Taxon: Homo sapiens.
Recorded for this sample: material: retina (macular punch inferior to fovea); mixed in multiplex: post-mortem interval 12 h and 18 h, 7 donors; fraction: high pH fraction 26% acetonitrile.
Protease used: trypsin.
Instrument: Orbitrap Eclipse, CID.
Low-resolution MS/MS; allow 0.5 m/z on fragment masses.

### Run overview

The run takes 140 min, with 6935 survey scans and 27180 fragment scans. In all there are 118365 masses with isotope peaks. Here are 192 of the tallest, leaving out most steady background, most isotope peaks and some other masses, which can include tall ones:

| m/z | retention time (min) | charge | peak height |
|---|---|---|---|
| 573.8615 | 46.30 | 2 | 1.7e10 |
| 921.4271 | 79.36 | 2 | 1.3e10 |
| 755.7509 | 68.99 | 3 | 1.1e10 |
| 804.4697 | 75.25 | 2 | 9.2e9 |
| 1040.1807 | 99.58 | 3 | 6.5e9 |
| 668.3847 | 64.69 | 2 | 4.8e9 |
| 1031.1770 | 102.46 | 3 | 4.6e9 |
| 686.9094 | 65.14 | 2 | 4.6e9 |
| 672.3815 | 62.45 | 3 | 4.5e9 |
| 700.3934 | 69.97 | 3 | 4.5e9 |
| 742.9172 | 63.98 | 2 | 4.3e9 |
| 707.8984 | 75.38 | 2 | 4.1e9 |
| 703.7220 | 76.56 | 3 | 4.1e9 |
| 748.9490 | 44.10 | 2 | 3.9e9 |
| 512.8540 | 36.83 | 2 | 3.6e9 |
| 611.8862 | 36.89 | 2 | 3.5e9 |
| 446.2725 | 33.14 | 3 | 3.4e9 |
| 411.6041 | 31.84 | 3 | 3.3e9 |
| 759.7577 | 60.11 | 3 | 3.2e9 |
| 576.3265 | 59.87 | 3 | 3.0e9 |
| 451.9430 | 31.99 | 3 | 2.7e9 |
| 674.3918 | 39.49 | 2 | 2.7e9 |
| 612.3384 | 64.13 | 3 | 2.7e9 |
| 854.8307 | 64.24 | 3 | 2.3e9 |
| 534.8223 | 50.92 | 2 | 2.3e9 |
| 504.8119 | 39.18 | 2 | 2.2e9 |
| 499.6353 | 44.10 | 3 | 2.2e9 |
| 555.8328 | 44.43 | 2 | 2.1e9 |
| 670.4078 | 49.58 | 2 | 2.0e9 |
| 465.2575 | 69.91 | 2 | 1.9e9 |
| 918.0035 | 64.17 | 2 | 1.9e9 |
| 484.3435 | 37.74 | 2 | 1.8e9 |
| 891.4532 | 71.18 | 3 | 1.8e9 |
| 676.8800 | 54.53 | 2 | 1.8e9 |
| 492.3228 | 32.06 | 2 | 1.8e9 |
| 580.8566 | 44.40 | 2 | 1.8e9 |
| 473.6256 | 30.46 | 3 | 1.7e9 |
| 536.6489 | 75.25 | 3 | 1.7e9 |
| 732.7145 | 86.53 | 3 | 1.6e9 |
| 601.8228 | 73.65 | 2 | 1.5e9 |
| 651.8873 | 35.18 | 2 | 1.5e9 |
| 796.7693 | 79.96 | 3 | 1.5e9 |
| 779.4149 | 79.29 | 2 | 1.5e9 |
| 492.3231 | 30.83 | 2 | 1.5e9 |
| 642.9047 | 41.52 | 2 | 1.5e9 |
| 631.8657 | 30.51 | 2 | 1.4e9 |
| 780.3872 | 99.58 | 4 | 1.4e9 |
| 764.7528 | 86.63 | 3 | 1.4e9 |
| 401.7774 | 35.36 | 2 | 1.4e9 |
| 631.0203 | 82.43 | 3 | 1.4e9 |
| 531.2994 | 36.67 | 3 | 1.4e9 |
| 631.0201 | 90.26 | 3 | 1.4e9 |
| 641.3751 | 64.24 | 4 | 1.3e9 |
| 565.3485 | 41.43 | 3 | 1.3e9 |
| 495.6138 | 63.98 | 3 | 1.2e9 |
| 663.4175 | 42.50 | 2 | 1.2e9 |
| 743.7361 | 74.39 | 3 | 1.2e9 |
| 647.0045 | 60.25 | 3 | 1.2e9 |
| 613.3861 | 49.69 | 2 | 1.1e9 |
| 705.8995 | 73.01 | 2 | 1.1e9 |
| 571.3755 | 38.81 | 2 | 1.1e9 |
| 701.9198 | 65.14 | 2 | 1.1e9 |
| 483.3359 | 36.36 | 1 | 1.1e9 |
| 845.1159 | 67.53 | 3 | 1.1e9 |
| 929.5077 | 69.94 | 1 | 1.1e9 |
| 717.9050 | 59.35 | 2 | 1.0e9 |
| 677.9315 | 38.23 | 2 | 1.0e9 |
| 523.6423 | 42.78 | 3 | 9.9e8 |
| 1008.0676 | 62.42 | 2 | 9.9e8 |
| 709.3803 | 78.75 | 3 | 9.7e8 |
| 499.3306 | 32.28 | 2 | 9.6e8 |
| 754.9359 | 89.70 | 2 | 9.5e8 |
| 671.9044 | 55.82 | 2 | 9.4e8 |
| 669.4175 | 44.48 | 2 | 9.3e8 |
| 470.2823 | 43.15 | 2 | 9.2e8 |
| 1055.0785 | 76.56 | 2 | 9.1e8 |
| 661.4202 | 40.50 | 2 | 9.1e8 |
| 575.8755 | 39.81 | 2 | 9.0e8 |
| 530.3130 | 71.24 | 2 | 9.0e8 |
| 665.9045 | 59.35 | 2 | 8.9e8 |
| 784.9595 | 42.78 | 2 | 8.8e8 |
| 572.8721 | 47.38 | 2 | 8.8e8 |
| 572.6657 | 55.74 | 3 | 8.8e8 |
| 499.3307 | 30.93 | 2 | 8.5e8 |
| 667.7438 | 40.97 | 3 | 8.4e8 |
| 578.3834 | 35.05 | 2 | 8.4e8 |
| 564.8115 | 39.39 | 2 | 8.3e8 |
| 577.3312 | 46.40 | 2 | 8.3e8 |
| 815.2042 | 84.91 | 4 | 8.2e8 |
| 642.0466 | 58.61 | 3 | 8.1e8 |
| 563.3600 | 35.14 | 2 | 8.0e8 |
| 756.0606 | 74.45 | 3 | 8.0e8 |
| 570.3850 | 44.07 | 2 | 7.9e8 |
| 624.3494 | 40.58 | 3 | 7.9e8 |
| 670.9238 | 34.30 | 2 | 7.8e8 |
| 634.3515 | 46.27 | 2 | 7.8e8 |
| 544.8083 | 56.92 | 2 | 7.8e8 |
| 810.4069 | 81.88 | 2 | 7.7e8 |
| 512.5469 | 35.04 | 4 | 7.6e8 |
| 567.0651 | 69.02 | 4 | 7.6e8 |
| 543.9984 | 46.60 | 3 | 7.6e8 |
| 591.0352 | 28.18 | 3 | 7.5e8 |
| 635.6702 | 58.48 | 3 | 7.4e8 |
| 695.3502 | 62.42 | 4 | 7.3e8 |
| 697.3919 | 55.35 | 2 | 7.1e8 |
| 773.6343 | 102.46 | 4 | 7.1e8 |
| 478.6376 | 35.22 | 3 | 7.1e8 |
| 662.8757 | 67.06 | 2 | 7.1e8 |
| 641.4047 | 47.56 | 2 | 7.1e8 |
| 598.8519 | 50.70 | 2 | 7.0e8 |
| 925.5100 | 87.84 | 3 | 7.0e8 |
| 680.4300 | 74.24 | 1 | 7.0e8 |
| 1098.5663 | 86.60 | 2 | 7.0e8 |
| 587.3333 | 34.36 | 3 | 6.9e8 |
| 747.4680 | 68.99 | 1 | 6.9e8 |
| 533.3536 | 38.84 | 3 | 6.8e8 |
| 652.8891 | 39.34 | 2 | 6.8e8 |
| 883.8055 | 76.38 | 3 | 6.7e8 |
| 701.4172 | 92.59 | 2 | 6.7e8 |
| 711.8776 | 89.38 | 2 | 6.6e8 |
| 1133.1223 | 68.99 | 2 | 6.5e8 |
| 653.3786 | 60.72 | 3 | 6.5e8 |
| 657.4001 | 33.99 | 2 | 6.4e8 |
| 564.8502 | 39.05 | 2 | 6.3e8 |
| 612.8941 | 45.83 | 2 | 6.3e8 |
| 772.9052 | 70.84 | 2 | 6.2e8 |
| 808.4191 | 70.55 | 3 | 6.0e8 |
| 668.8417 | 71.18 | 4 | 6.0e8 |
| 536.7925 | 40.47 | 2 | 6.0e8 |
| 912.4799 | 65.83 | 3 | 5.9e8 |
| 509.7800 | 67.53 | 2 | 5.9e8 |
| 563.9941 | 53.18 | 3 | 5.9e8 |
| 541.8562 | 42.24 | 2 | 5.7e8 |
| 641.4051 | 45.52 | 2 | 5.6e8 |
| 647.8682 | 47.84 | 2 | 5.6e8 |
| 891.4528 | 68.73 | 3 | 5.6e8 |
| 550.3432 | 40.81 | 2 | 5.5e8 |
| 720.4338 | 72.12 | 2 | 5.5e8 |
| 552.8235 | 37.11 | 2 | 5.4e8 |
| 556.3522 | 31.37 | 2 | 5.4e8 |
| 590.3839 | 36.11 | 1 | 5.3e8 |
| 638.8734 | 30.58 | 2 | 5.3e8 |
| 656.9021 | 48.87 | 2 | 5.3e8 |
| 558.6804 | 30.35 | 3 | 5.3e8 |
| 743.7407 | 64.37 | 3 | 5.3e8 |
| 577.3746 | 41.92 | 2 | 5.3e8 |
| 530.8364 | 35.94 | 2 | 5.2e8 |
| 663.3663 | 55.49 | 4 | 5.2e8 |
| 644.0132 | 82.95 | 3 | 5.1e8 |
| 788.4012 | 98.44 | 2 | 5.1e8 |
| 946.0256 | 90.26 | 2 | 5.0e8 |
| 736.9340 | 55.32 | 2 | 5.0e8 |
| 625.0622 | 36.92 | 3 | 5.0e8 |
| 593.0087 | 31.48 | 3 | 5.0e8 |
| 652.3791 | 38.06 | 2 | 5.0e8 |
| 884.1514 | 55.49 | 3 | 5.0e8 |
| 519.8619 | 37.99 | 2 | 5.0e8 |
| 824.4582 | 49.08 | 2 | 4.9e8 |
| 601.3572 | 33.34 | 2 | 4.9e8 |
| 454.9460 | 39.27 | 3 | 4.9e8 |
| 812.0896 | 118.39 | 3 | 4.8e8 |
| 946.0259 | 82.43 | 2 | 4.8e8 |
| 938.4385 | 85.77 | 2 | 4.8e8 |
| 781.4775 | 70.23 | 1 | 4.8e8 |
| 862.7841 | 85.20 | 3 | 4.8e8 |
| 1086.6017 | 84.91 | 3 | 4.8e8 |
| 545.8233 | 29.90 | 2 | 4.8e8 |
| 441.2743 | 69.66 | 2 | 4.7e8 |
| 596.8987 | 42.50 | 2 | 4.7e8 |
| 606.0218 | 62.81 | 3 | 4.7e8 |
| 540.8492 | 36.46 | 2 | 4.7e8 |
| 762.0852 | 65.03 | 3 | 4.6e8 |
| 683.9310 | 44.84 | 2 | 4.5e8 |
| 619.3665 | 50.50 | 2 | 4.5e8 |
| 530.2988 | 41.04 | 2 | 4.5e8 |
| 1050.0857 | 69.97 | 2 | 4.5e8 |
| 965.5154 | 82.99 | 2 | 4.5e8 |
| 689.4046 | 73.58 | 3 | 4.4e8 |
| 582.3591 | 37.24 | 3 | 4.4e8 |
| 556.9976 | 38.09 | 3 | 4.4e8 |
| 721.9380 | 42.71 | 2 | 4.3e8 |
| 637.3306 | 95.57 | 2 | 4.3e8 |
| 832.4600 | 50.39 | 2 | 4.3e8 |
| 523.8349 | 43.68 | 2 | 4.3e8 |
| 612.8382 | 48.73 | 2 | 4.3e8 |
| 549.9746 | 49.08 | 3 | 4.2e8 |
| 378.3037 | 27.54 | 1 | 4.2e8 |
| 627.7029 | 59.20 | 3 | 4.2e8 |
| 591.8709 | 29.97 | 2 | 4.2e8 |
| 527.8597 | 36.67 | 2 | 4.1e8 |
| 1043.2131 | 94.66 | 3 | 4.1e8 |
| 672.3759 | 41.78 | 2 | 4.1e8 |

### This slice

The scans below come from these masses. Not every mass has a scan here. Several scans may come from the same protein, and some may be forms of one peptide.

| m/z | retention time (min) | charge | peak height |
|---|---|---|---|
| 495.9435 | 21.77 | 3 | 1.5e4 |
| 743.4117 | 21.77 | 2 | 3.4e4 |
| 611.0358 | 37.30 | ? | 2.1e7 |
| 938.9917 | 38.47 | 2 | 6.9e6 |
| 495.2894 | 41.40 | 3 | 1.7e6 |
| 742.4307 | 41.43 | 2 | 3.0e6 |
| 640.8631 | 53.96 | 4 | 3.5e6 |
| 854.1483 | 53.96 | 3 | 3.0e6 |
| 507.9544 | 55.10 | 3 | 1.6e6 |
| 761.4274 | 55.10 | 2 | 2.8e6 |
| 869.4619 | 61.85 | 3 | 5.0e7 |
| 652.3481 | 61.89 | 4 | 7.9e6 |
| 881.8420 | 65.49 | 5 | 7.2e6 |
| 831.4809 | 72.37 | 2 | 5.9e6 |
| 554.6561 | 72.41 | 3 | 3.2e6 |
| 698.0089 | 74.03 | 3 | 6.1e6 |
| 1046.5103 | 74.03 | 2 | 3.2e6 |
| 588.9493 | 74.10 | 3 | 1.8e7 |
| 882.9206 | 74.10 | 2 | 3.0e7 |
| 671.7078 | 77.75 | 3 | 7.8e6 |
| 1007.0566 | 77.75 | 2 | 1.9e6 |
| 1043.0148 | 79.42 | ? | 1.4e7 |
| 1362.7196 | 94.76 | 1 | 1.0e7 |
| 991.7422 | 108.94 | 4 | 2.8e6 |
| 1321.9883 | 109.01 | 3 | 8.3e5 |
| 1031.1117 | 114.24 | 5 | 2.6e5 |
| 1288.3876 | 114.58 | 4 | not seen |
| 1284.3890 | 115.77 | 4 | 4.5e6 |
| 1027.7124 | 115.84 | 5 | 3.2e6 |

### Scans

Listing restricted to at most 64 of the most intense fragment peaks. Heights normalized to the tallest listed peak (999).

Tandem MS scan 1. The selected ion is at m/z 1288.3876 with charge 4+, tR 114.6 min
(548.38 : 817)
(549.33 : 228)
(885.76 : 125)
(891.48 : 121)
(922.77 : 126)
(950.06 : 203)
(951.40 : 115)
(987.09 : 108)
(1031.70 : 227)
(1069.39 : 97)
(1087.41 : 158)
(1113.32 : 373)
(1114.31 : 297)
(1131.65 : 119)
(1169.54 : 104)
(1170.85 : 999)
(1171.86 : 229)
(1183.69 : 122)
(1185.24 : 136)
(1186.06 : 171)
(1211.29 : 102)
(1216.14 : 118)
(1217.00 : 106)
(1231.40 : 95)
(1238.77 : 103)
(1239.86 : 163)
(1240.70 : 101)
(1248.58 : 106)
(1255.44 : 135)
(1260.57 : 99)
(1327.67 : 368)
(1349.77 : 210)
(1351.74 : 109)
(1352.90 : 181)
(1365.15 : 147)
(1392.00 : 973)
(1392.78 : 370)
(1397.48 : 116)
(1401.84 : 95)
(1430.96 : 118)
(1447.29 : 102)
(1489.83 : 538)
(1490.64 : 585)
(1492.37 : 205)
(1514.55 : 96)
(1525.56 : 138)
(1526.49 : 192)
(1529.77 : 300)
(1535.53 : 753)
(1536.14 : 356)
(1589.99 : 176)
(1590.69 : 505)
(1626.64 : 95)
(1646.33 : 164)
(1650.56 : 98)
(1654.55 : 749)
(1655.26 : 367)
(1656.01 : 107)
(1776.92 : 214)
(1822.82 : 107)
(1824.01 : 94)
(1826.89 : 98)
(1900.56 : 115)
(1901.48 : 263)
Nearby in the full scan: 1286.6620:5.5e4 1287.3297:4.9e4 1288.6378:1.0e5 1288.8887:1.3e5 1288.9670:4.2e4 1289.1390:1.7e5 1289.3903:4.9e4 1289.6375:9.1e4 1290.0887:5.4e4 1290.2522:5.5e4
Interpretation: (+304.21)-ITVEEALAHPYLEQYYDPTDEPVAEEPFTFAM(+15.99)ELDDLPK(+304.21)
Reliability: 0.90
Could also be: -
Source protein: Mitogen-activated protein kinase 3 (MAPK3, P27361)
Peak annotations:
y2	548.38
y2 isotope	549.33
y5	891.48
y13++	922.77
b14++	950.06
y14++	987.09
b15++	1031.70
b16++	1113.32
b8	1131.65
b17++	1170.85
y18++	1185.24
y9	1351.74
b21++	1392.00
b23++	1489.83
b24++	1525.56
b25++	1589.99
y25++	1626.64
b26++	1654.55
b29++ or y13-NH3	1826.89
b30++	1900.56

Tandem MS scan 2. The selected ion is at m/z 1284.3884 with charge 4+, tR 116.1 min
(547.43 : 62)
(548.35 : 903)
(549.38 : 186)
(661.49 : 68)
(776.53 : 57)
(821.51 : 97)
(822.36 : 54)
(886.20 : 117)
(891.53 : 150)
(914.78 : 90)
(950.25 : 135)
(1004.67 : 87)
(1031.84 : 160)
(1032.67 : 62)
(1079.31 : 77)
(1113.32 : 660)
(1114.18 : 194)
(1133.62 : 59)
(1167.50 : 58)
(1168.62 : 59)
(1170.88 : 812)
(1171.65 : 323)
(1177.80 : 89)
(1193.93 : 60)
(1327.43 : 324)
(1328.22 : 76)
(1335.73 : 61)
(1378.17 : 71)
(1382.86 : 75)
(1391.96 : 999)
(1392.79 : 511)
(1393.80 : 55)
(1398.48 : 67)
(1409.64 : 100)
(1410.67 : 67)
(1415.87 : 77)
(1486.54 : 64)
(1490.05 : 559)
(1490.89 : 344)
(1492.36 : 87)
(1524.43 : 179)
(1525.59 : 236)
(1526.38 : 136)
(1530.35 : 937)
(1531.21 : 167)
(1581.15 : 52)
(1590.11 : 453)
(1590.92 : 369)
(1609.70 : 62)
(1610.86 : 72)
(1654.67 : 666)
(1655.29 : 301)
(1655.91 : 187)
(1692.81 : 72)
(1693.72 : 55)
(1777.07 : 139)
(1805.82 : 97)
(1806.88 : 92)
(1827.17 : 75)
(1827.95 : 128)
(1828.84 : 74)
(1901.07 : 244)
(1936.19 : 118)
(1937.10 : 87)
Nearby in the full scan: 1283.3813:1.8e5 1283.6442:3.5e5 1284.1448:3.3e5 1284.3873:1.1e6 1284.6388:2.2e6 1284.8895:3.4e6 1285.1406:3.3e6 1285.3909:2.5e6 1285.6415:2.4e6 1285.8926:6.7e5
Compared with scan 1, this peptide measures about 16.00 Da lighter. The peaks in common include that scan's b17++, b21++, b23++, b24++, b25++, b26++, y2 and y5. Shifted by that mass, divided by the ion's charge: scan 1's y9 to 1335.73, y13++ to 914.78.
Interpretation: (+304.21)-ITVEEALAHPYLEQYYDPTDEPVAEEPFTFAMELDDLPK(+304.21)
Reliability: 0.99
Could also be: -
Source protein: Mitogen-activated protein kinase 3 (MAPK3, P27361)
Peak annotations:
y2	548.35
y2 isotope	549.38
y3	661.49
y4	776.53
b12++	821.51
b13++	886.20
y5	891.53
y13++	914.78
b14++	950.25
y6	1004.67
b15++	1031.84
y16++	1079.31
b16++	1113.32
y7	1133.62
b17++	1170.88
b20++	1327.43
y9	1335.73
b21-H2O++	1382.86
b21++	1391.96
y22++	1398.48
b23++	1490.05
b24++	1525.59
b25++	1590.11
y25-H2O++	1609.70
b26++	1654.67
b29++	1827.17
y13	1827.95
y13 isotope	1828.84
b31++	1936.19

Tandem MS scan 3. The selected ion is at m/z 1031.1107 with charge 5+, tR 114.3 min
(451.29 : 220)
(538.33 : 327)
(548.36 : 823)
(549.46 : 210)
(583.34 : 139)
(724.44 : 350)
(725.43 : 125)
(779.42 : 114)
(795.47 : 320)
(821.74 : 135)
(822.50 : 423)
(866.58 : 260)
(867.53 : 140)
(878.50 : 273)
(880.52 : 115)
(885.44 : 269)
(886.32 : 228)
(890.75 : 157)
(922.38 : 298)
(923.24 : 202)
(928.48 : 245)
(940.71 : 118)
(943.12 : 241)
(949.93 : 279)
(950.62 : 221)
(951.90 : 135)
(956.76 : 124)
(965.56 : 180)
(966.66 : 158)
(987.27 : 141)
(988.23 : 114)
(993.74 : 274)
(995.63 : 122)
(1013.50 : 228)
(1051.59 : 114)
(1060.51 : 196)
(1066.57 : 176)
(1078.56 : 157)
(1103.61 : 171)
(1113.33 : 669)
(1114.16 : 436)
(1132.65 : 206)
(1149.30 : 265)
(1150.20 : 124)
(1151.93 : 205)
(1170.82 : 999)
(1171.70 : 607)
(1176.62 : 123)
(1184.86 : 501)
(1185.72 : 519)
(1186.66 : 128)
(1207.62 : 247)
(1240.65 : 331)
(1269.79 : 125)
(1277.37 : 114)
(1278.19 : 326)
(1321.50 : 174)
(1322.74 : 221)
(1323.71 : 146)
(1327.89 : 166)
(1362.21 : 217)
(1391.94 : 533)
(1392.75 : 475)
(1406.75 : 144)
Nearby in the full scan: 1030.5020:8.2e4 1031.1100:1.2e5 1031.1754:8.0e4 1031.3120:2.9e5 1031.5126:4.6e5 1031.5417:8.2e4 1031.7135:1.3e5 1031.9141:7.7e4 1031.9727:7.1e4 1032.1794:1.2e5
Interpretation: (+304.21)-ITVEEALAHPYLEQYYDPTDEPVAEEPFTFAM(+15.99)ELDDLPK(+304.21) selected as M+1
Reliability: 0.85
Could also be: -
Source protein: Mitogen-activated protein kinase 3 (MAPK3, P27361)
Peak annotations:
y1	451.29
y2	548.36
y2 isotope	549.46
b12++	821.74
b14++	949.93
y15++	1051.59
b7	1060.51
b16++	1113.33
b17++	1170.82
b19++	1269.79
b21++	1391.94

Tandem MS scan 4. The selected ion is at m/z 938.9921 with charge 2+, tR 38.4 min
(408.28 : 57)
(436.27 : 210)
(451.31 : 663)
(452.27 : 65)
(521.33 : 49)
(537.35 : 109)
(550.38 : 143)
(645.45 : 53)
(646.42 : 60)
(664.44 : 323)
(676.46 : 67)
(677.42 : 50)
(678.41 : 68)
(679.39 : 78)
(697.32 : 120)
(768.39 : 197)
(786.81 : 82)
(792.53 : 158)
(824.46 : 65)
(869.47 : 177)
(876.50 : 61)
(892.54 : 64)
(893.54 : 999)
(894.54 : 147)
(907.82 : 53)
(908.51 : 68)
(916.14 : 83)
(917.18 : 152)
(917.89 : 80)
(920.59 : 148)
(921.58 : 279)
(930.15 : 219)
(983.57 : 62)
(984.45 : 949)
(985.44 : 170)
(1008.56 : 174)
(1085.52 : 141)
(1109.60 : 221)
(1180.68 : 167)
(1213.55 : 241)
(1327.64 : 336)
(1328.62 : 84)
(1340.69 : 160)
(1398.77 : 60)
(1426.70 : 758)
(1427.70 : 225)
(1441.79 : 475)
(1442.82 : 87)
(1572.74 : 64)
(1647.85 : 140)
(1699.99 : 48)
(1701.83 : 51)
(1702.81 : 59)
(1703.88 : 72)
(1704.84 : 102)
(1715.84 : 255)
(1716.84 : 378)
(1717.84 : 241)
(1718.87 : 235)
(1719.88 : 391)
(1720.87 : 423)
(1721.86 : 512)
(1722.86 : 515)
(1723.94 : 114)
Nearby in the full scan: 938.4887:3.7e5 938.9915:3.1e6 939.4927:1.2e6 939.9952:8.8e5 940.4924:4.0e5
Interpretation: unidentified

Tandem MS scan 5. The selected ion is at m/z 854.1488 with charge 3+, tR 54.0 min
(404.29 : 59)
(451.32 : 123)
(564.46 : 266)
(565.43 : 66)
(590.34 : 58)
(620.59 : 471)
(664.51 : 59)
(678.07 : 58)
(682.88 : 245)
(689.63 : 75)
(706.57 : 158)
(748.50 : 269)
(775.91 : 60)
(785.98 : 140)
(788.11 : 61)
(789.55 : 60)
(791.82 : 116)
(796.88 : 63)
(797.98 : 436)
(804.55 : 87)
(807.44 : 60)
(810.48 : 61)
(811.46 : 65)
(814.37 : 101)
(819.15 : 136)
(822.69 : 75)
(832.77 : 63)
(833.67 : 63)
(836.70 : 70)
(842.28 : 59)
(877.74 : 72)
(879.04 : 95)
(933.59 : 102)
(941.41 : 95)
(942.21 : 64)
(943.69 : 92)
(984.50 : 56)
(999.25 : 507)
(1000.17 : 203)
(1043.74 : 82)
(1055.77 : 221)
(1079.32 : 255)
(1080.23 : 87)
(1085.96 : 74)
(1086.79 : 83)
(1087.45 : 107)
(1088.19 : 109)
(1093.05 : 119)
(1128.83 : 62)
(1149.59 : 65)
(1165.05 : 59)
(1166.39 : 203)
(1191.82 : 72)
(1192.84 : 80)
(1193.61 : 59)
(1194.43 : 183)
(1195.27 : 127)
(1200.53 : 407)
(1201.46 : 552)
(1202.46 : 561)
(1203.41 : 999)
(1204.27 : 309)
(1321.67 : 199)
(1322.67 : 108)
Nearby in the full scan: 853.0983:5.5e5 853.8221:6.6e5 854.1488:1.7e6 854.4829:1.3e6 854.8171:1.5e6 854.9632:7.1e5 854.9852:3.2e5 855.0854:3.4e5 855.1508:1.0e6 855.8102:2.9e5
Interpretation: (+304.21)-VASLEESEGN(+0.98)K(+304.21)QDLK(+304.21)
Reliability: 0.99
Could also be: -
Source protein: Cytoskeleton-associated protein 4 (CKAP4, Q07065)
Peak annotations:
b1	404.29
y1	451.32
y2	564.46
y2 isotope	565.43
y5++	620.59
y6++	678.07
y7++	706.57
y4-H2O	789.55
b5	804.55
y4	807.44
y9++	814.37
b11++	877.74
y10++	879.04
b6	933.59
b12++	941.41
y11++	943.69
b13++	999.25
y13++	1043.74
b14++	1055.77
y14++	1079.32
b8	1149.59
b10	1321.67
b10 isotope	1322.67

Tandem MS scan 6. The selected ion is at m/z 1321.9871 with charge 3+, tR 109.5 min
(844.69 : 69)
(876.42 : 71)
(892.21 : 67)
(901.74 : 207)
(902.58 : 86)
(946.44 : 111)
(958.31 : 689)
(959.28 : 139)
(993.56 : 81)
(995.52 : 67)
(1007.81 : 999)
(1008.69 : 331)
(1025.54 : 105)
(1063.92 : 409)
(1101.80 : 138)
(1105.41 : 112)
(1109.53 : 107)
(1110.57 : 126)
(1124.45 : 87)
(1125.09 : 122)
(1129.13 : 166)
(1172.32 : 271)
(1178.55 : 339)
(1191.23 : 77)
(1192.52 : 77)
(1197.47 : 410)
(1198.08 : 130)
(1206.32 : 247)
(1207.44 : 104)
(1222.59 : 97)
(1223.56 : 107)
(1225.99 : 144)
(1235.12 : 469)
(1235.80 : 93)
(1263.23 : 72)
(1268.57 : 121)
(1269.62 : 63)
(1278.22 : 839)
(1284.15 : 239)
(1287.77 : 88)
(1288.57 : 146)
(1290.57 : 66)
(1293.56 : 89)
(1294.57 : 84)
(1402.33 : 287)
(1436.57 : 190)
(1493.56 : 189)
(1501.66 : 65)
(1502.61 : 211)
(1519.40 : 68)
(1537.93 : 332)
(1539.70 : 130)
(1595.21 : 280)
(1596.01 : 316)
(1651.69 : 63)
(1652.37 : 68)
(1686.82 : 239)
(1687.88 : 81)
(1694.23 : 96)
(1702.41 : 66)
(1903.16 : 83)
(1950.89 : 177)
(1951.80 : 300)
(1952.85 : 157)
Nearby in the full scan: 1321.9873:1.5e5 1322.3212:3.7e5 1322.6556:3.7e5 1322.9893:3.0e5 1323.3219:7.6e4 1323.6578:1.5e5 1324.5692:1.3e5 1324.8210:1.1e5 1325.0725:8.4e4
Interpretation: (+304.21)-LEEAQAYLAAGQHDLVPHYYVESIADLTEGLED
Reliability: 0.90
Could also be: -
Source protein: Chronophin (PDXP, Q96GD0) (or a close relative)
Peak annotations:
b14++	901.74
b6	946.44
b15++	958.31
b16++	1007.81
y18++ or b25+++	1025.54
b26+++	1063.92
b7	1109.53
b18++	1125.09
b19++	1206.32
b8	1222.59
b31+++	1235.12
y22-H2O++	1263.23
b20++	1287.77
b9	1293.56
b9 isotope	1294.57
b26++	1595.21
b27++	1651.69
b13	1686.82
b13 isotope	1687.88
y17	1950.89

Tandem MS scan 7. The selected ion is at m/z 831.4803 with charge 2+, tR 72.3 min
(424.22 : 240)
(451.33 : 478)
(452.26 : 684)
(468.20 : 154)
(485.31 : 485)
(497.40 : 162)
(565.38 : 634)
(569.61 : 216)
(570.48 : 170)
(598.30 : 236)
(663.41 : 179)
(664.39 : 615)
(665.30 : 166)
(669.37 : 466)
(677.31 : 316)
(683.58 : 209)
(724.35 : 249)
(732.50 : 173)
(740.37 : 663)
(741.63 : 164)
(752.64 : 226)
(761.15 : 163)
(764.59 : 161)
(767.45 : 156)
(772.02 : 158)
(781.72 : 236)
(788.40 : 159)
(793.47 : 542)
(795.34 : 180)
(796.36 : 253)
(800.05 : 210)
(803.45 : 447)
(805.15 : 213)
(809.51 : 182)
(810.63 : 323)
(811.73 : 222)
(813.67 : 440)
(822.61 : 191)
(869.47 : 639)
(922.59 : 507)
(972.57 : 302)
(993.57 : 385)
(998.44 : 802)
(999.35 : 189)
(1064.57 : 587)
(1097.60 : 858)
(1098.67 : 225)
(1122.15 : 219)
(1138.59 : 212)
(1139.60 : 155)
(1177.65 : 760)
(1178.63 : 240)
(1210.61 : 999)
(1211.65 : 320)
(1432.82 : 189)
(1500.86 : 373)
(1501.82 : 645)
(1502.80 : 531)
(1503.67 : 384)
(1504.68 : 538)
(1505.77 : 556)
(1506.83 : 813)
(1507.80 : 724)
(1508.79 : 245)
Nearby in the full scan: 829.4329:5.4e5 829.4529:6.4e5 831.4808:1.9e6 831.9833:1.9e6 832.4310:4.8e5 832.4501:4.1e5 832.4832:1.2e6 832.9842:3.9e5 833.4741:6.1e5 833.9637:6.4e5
Interpretation: (+304.21)-FLVEEAALPAAAR
Reliability: 0.99
Could also be: -
Source protein: Espin (ESPN, B1AK53)
Peak annotations:
a1	424.22
b1	452.26
y5-NH3	468.20
y5	485.31
b2	565.38
y6	598.30
b3	664.39
b3 isotope	665.30
y7	669.37
y8	740.37
b4	793.47
prec-H2O++	822.61
y9	869.47
b5	922.59
b6	993.57
y10	998.44
y10 isotope	999.35
b7	1064.57
y11	1097.60
y11 isotope	1098.67
b8	1177.65
b8 isotope	1178.63
y12	1210.61
y12 isotope	1211.65

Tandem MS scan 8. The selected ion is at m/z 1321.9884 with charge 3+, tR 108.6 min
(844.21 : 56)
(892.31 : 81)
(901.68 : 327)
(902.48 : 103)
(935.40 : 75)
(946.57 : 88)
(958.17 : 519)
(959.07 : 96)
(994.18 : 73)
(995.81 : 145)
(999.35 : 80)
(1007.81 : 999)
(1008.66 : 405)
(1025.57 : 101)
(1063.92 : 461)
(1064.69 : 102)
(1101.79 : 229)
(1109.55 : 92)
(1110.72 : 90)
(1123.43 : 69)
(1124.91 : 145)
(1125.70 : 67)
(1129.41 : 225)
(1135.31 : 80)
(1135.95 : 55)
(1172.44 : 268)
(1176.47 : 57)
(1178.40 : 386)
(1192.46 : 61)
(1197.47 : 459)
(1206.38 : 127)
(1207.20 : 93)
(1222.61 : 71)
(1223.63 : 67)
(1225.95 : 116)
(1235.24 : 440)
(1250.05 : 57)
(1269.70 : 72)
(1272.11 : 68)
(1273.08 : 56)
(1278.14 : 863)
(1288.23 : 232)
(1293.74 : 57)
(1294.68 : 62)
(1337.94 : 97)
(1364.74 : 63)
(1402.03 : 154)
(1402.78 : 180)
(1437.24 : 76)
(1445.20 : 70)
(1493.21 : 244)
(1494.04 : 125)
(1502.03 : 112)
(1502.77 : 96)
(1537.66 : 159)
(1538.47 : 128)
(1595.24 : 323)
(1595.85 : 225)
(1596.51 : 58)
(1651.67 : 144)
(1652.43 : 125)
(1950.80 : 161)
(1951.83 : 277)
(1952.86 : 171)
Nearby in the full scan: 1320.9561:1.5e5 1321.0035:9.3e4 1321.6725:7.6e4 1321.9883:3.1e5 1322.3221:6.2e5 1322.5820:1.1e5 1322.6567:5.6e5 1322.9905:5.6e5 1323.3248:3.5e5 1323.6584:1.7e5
The same precursor as scan 6. Shared peaks include scan 6's b15++, b16++, b18++, b19++, b26++, b26+++, b27++ and y17.
Interpretation: (+304.21)-LEEAQAYLAAGQHDLVPHYYVESIADLTEGLED
Reliability: 0.99
Could also be: -
Source protein: Chronophin (PDXP, Q96GD0) (or a close relative)
Peak annotations:
b13++	844.21
b14++	901.68
b6	946.57
b15++	958.17
b16++	1007.81
y18++ or b25+++	1025.57
b26+++	1063.92
b7	1109.55
b18++	1124.91
b29+++	1178.40
b19++	1206.38
b8	1222.61
b8 isotope	1223.63
y22++	1272.11
b9	1293.74
b10	1364.74
b22++	1402.03
b23++	1445.20
b24-NH3++ or b24-H2O++	1493.21
b24++	1502.03
b25++	1537.66
b26++	1595.24
b27++	1651.67
y17	1950.80

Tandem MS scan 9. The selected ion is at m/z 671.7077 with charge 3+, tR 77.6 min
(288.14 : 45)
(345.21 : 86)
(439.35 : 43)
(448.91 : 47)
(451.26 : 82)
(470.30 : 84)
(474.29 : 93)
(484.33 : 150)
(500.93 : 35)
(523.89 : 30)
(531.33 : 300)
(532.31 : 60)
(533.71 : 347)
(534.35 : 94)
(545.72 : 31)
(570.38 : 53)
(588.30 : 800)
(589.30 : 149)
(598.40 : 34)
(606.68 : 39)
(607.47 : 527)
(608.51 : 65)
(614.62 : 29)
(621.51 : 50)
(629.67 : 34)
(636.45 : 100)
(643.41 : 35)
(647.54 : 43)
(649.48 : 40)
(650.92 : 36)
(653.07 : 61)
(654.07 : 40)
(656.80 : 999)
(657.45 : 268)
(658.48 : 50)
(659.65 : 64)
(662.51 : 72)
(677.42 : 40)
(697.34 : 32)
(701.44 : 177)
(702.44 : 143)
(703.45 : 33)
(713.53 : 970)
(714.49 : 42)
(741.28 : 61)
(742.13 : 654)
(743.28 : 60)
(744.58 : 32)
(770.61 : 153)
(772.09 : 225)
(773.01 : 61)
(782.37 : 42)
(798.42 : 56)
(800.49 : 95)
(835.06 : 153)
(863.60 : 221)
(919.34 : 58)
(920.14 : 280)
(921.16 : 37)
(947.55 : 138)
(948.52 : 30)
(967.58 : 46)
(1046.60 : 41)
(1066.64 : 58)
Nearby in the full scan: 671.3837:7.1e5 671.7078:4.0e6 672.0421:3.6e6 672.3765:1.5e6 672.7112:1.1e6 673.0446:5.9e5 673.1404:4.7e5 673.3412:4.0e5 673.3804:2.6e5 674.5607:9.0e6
Interpretation: (+304.21)-GPPDAPGAVFVLGGEGLR
Reliability: 0.99
Could also be: -
Source protein: Chronophin (PDXP, Q96GD0)
Peak annotations:
y2	288.14
y3	345.21
y4	474.29
b8++	484.33
y10++	523.89
y5	531.33
y5 isotope	532.31
b9++	533.71
y6-H2O	570.38
y6	588.30
y6 isotope	589.30
b10++	607.47
y13++	636.45
a4	643.41
b11++	656.80
y7	701.44
b12++	713.53
b13++	742.13
b14++	770.61
y8	800.49
b15++	835.06
b16++	863.60
b17++	920.14
y9	947.55
y9 isotope	948.52
b8	967.58
y10	1046.60
b9	1066.64

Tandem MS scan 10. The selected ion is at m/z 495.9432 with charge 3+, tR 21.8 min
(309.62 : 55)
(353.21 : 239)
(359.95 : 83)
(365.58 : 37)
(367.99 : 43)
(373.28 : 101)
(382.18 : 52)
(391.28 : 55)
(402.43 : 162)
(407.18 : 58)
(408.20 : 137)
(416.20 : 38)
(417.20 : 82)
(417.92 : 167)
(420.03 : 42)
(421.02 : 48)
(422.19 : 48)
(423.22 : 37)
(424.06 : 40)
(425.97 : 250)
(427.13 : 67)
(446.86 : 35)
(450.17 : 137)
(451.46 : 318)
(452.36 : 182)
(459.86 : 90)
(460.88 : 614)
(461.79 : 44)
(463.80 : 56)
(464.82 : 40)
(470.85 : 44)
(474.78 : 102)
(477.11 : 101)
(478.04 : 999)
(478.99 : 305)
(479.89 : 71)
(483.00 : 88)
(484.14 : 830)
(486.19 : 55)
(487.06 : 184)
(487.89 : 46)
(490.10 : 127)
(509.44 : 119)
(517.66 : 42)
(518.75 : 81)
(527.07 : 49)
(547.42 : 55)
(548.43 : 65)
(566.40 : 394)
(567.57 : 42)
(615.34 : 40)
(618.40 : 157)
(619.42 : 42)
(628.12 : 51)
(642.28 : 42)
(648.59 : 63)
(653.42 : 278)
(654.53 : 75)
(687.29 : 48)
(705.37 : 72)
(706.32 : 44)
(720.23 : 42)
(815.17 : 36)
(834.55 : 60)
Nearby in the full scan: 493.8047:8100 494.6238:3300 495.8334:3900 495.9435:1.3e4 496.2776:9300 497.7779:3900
Interpretation: (+304.21)-QGGASQSDK(+304.21)
Reliability: 0.99
Could also be: -
Source protein: Solute carrier family 2, facilitated glucose transporter member 1 (SLC2A1, P11166)
Peak annotations:
b5++	353.21
y4++	391.28
b6++	417.20
y1	451.46
b7++	460.88
b8-H2O++	509.44
b3	547.42
y2	566.40
y2 isotope	567.57
b4	618.40
b4 isotope	619.42
y3	653.42
y3 isotope	654.53
b5	705.37

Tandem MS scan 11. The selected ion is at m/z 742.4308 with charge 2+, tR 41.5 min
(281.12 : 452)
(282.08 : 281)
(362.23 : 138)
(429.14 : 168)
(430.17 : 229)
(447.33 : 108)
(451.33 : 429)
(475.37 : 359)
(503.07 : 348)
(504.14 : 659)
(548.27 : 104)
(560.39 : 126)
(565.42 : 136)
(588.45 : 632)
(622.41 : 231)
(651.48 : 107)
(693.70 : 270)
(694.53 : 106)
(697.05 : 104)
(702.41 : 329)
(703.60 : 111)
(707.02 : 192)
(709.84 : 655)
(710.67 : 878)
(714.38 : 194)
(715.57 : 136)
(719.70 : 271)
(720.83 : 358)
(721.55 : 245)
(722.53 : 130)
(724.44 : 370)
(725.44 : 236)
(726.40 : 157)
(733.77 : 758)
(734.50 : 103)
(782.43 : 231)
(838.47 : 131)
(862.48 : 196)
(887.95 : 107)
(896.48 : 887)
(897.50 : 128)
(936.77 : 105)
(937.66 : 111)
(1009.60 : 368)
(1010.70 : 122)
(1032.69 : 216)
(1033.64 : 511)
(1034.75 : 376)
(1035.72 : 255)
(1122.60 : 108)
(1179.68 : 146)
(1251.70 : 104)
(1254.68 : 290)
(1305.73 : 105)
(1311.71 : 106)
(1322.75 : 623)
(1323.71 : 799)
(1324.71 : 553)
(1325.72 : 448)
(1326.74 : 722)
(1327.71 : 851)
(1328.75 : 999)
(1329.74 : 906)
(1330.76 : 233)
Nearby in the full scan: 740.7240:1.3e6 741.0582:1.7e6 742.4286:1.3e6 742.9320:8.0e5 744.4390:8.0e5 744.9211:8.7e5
Interpretation: (+304.21)-GLINC(+57.02)GNK(+304.21)
Reliability: 0.99
Could also be: -
Source protein: Fascin (FSCN1, Q16658)
Peak annotations:
b1	362.23
a2	447.33
y1	451.33
b2	475.37
a3	560.39
y2	565.42
b3	588.45
y3	622.41
b4	702.41
b4 isotope	703.60
prec-H2O++	733.77
y4	782.43
b5	862.48
y5	896.48
y5 isotope	897.50
y6	1009.60
y6 isotope	1010.70
b7	1033.64
b7 isotope	1034.75
y7	1122.60

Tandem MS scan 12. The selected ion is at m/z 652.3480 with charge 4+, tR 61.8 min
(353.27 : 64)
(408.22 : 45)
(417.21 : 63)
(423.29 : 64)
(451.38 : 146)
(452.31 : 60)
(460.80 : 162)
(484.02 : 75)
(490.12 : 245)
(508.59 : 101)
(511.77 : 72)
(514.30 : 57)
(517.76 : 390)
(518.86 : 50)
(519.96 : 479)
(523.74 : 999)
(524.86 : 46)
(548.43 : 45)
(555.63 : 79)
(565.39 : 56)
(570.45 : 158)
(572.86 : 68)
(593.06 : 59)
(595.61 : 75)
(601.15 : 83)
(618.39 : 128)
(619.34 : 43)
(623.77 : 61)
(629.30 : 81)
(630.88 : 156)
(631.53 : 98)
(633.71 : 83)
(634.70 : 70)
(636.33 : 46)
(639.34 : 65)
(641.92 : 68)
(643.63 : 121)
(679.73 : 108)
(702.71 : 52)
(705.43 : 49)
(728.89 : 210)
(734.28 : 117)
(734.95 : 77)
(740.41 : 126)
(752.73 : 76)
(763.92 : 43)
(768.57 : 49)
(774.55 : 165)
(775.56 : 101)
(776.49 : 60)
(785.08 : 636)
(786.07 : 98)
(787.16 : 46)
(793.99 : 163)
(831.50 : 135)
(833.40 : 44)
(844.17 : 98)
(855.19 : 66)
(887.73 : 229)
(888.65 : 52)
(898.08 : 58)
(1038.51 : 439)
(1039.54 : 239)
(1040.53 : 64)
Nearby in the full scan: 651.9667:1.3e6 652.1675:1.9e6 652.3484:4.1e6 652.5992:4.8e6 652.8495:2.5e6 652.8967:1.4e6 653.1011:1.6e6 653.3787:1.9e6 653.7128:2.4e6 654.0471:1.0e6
Interpretation: (+304.21)-QGGASQSDK(+304.21)TPEELFHPLG
Reliability: 0.99
Could also be: -
Source protein: Solute carrier family 2, facilitated glucose transporter member 1 (SLC2A1, P11166)
Peak annotations:
y4	423.29
b2	490.12
y9++	519.96
y5 or y10++	570.45
b4	618.39
b4 isotope	619.34
b5	705.43
b9++	734.28
b16+++	774.55
b10++	785.08
y12++	844.17
y13++	887.73
b12++	898.08
y9	1038.51
y9 isotope	1039.54

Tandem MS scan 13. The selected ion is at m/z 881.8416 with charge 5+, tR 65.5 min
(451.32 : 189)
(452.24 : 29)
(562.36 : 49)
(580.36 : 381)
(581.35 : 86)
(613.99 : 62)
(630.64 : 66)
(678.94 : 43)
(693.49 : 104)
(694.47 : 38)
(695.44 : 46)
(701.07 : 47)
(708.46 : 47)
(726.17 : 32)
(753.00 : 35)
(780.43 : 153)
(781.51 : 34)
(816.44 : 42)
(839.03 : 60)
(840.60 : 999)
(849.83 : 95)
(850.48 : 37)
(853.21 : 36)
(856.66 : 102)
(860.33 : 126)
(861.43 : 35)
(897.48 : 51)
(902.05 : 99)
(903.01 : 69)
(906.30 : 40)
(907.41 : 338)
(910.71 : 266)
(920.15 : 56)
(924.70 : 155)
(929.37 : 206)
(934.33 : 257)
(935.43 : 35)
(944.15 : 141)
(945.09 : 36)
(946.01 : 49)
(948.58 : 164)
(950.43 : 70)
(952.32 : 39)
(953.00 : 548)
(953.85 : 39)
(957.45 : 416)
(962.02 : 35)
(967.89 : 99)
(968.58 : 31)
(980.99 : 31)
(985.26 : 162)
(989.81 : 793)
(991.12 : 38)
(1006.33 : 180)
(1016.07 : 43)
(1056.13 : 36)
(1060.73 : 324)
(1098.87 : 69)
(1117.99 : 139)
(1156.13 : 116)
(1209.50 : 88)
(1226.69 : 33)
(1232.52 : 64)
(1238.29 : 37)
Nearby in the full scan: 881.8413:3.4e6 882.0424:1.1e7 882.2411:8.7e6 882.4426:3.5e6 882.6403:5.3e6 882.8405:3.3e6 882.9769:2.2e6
Interpretation: (+304.21)-HFPEAGIHYPDSTTGDGK(+304.21)PLATDYN(+0.98)GNC(+57.02)SLEK(+304.21)
Reliability: 0.85
Could also be: (+304.21)-HFPEAGIHYPDSTTGDGK(+304.21)PLATDYNGN(+0.98)C(+57.02)SLEK(+304.21) (0.10)
The doubt is over which residue is modified.
Source protein: NADH dehydrogenase [ubiquinone] 1 alpha subcomplex subunit 10, mitochondrial (NDUFA10, O95299)
Peak annotations, taking the likeliest candidate:
y1	451.32
y1 isotope	452.24
y2-H2O	562.36
y2	580.36
y2 isotope	581.35
y3	693.49
y3 isotope	694.47
y4	780.43
y4 isotope	781.51
b18+++	840.60
b20+++	910.71
b14++	929.37
b21+++	934.33
y14++	944.15
b22+++	967.89
y22+++	985.26
b23+++ or b16-H2O++	1006.33
b24+++	1060.73
b26+++	1117.99
b27+++	1156.13
b28+++ or y8-NH3	1209.50
y8	1226.69

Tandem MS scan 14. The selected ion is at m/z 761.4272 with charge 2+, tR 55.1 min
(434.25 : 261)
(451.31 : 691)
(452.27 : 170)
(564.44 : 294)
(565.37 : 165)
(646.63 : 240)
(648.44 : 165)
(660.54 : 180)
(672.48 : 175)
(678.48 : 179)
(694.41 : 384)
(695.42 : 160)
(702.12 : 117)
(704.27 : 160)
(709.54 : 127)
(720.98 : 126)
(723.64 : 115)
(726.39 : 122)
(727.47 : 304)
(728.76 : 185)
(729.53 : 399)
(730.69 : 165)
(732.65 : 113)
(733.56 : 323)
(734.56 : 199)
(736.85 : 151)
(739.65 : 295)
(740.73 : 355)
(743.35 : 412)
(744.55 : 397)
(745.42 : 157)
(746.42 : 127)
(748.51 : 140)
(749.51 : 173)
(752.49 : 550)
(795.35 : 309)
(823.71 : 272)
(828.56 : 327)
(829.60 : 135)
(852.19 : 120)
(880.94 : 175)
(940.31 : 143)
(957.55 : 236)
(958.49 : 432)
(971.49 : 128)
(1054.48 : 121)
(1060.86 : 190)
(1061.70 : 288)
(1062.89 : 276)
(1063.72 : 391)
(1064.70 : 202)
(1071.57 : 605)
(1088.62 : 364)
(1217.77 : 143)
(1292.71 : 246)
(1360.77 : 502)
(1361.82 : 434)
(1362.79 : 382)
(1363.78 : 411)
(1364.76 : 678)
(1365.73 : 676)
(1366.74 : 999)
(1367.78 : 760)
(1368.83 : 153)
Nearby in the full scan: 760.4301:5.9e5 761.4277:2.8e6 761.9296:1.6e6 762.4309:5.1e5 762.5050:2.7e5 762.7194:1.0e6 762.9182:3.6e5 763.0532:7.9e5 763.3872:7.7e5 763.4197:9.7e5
Interpretation: (+304.21)-EMETYLK(+304.21)
Reliability: 0.99
Could also be: -
Source protein: Serine incorporator 3 (SERINC3, Q13530)
Peak annotations:
b1	434.25
y1	451.31
y1 isotope	452.27
y2	564.44
b2	565.37
b3	694.41
b3 isotope	695.42
y3-H2O	709.54
y3	727.47
prec-H2O++	752.49
b4	795.35
y4	828.56
y4 isotope	829.60
y5	957.55
b5	958.49
b6	1071.57
y6	1088.62

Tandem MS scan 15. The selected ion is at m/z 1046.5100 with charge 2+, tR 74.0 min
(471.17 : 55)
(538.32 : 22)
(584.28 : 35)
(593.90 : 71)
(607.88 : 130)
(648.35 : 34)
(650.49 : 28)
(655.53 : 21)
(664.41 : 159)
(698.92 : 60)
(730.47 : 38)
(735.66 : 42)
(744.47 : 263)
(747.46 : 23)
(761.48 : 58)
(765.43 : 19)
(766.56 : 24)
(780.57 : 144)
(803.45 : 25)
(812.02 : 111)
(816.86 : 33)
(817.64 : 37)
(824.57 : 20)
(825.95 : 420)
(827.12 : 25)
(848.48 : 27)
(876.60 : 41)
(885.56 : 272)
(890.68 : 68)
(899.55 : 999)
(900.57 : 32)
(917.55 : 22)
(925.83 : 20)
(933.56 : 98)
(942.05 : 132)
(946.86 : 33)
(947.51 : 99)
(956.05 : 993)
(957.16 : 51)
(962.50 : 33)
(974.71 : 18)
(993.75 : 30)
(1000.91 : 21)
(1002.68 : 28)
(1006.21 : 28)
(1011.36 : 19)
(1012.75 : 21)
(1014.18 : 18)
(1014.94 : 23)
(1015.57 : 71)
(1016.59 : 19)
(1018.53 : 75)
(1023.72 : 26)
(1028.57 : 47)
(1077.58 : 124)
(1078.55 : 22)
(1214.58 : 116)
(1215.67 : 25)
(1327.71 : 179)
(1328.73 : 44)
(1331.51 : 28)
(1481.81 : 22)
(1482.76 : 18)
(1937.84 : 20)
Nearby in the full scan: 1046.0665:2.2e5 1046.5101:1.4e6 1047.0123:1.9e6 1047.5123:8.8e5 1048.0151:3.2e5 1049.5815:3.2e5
Interpretation: (+304.21)-SQQLSNDHIC(+57.02)YFLY
Reliability: 0.99
Could also be: -
Source protein: Mitogen-activated protein kinase 3 (MAPK3, P27361)
Peak annotations:
b8++	607.88
b3	648.35
b9++	664.41
b4-NH3	744.47
y5-H2O	747.46
b4	761.48
y5	765.43
b11++	825.95
b5	848.48
b12++	899.55
b13++	956.05
b6	962.50
y7	1015.57
y7 isotope	1016.59
b7	1077.58
b7 isotope	1078.55
b8	1214.58
b8 isotope	1215.67
b9	1327.71
b9 isotope	1328.73
y10	1331.51

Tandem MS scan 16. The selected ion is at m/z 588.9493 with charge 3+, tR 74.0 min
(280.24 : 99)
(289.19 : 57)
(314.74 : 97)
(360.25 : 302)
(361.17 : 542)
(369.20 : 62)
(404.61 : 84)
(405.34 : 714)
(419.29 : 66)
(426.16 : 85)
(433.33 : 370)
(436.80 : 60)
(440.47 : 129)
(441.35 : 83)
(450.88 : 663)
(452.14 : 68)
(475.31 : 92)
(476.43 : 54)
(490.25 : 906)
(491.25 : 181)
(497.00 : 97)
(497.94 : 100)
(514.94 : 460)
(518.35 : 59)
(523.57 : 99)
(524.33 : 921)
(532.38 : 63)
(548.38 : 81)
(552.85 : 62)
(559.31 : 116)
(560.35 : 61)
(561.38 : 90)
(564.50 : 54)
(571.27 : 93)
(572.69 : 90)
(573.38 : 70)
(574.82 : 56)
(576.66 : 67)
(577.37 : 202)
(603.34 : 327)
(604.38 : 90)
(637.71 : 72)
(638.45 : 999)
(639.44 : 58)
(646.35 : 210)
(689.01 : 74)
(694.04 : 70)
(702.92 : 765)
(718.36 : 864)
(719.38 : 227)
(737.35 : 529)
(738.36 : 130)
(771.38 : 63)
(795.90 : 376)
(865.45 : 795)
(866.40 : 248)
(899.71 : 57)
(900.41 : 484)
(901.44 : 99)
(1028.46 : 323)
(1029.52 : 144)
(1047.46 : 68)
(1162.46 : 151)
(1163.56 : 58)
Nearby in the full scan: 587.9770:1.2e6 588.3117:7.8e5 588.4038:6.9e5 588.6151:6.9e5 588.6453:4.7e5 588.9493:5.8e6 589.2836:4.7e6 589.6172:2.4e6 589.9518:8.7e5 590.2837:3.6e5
Interpretation: (+304.21)-NASC(+57.02)YFDIEWR
Reliability: 0.99
Could also be: -
Source protein: Fascin (FSCN1, Q16658)
Peak annotations:
y2	361.17
b4++	369.20
b1	419.29
y6++	433.33
b5++	450.88
y3 or b2	490.25
y7++	514.94
b6++	524.33
b3-H2O	559.31
b7-H2O++	572.69
b3	577.37
y4	603.34
y4 isotope	604.38
y9++ or b8++	638.45
b9-H2O++	694.04
b9++	702.92
y5	718.36
b4	737.35
b4 isotope	738.36
b10++	795.90
y6	865.45
y6 isotope	866.40
b5	900.41
b5 isotope	901.44
y7	1028.46
b6	1047.46
b7	1162.46
b7 isotope	1163.56

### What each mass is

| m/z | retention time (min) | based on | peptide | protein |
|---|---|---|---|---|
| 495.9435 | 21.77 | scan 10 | (+304.21)-QGGASQSDK(+304.21) | SLC2A1 |
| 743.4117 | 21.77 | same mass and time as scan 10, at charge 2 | (+304.21)-QGGASQSDK(+304.21) | SLC2A1 |
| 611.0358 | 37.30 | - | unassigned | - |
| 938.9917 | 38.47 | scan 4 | unassigned | - |
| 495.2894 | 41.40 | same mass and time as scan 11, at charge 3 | (+304.21)-GLINC(+57.02)GNK(+304.21) | FSCN1 |
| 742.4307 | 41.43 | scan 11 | (+304.21)-GLINC(+57.02)GNK(+304.21) | FSCN1 |
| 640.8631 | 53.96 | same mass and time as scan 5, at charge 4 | (+304.21)-VASLEESEGN(+0.98)K(+304.21)QDLK(+304.21) | CKAP4 |
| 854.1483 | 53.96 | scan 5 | (+304.21)-VASLEESEGN(+0.98)K(+304.21)QDLK(+304.21) | CKAP4 |
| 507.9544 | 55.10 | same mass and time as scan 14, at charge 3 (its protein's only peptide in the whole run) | (+304.21)-EMETYLK(+304.21) | SERINC3 (rests on one peptide) |
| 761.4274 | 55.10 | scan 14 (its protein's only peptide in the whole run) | (+304.21)-EMETYLK(+304.21) | SERINC3 (rests on one peptide) |
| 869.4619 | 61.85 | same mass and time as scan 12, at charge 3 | (+304.21)-QGGASQSDK(+304.21)TPEELFHPLG | SLC2A1 |
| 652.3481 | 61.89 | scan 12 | (+304.21)-QGGASQSDK(+304.21)TPEELFHPLG | SLC2A1 |
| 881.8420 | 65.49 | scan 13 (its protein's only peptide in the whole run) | (+304.21)-HFPEAGIHYPDSTTGDGK(+304.21)PLATDYN(+0.98)GNC(+57.02)SLEK(+304.21) (site uncertain) | NDUFA10 (rests on one peptide) |
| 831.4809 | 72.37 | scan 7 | (+304.21)-FLVEEAALPAAAR | ESPN |
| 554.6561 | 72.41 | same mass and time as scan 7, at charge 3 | (+304.21)-FLVEEAALPAAAR | ESPN |
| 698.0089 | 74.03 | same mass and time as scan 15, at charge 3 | (+304.21)-SQQLSNDHIC(+57.02)YFLY | MAPK3 |
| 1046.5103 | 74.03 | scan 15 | (+304.21)-SQQLSNDHIC(+57.02)YFLY | MAPK3 |
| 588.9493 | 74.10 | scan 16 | (+304.21)-NASC(+57.02)YFDIEWR | FSCN1 |
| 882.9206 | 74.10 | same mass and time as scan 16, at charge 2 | (+304.21)-NASC(+57.02)YFDIEWR | FSCN1 |
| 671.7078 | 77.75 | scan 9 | (+304.21)-GPPDAPGAVFVLGGEGLR | PDXP |
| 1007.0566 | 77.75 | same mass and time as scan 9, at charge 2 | (+304.21)-GPPDAPGAVFVLGGEGLR | PDXP |
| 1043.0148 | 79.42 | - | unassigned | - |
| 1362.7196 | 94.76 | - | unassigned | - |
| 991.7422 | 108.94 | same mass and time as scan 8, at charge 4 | (+304.21)-LEEAQAYLAAGQHDLVPHYYVESIADLTEGLED | PDXP (or a close relative) |
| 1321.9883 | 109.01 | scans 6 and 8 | (+304.21)-LEEAQAYLAAGQHDLVPHYYVESIADLTEGLED | PDXP (or a close relative) |
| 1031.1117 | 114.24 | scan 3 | (+304.21)-ITVEEALAHPYLEQYYDPTDEPVAEEPFTFAM(+15.99)ELDDLPK(+304.21) selected as M+1 | MAPK3 |
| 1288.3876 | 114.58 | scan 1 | (+304.21)-ITVEEALAHPYLEQYYDPTDEPVAEEPFTFAM(+15.99)ELDDLPK(+304.21) | MAPK3 |
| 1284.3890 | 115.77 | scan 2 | (+304.21)-ITVEEALAHPYLEQYYDPTDEPVAEEPFTFAMELDDLPK(+304.21) | MAPK3 |
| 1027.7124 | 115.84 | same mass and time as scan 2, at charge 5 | (+304.21)-ITVEEALAHPYLEQYYDPTDEPVAEEPFTFAMELDDLPK(+304.21) | MAPK3 |

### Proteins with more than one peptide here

- Scans 1, 2, 3 and 15: 2 peptides of Mitogen-activated protein kinase 3 (MAPK3, P27361). These scans cover residues 135-148 and 319-357 of its 379 residues.
- Scans 6, 8 and 9: 2 peptides of Chronophin (PDXP, Q96GD0). These scans cover residues 102-119 and 264-296 of its 296 residues. 1 of the peptides could also come from a close relative.
- Scans 10 and 12: 2 peptides of Solute carrier family 2, facilitated glucose transporter member 1 (SLC2A1, P11166). These scans cover residues 469-487 of its 492 residues.
- Scans 11 and 16: 2 peptides of Fascin (FSCN1, Q16658). These scans cover residues 15-22 and 331-341 of its 493 residues.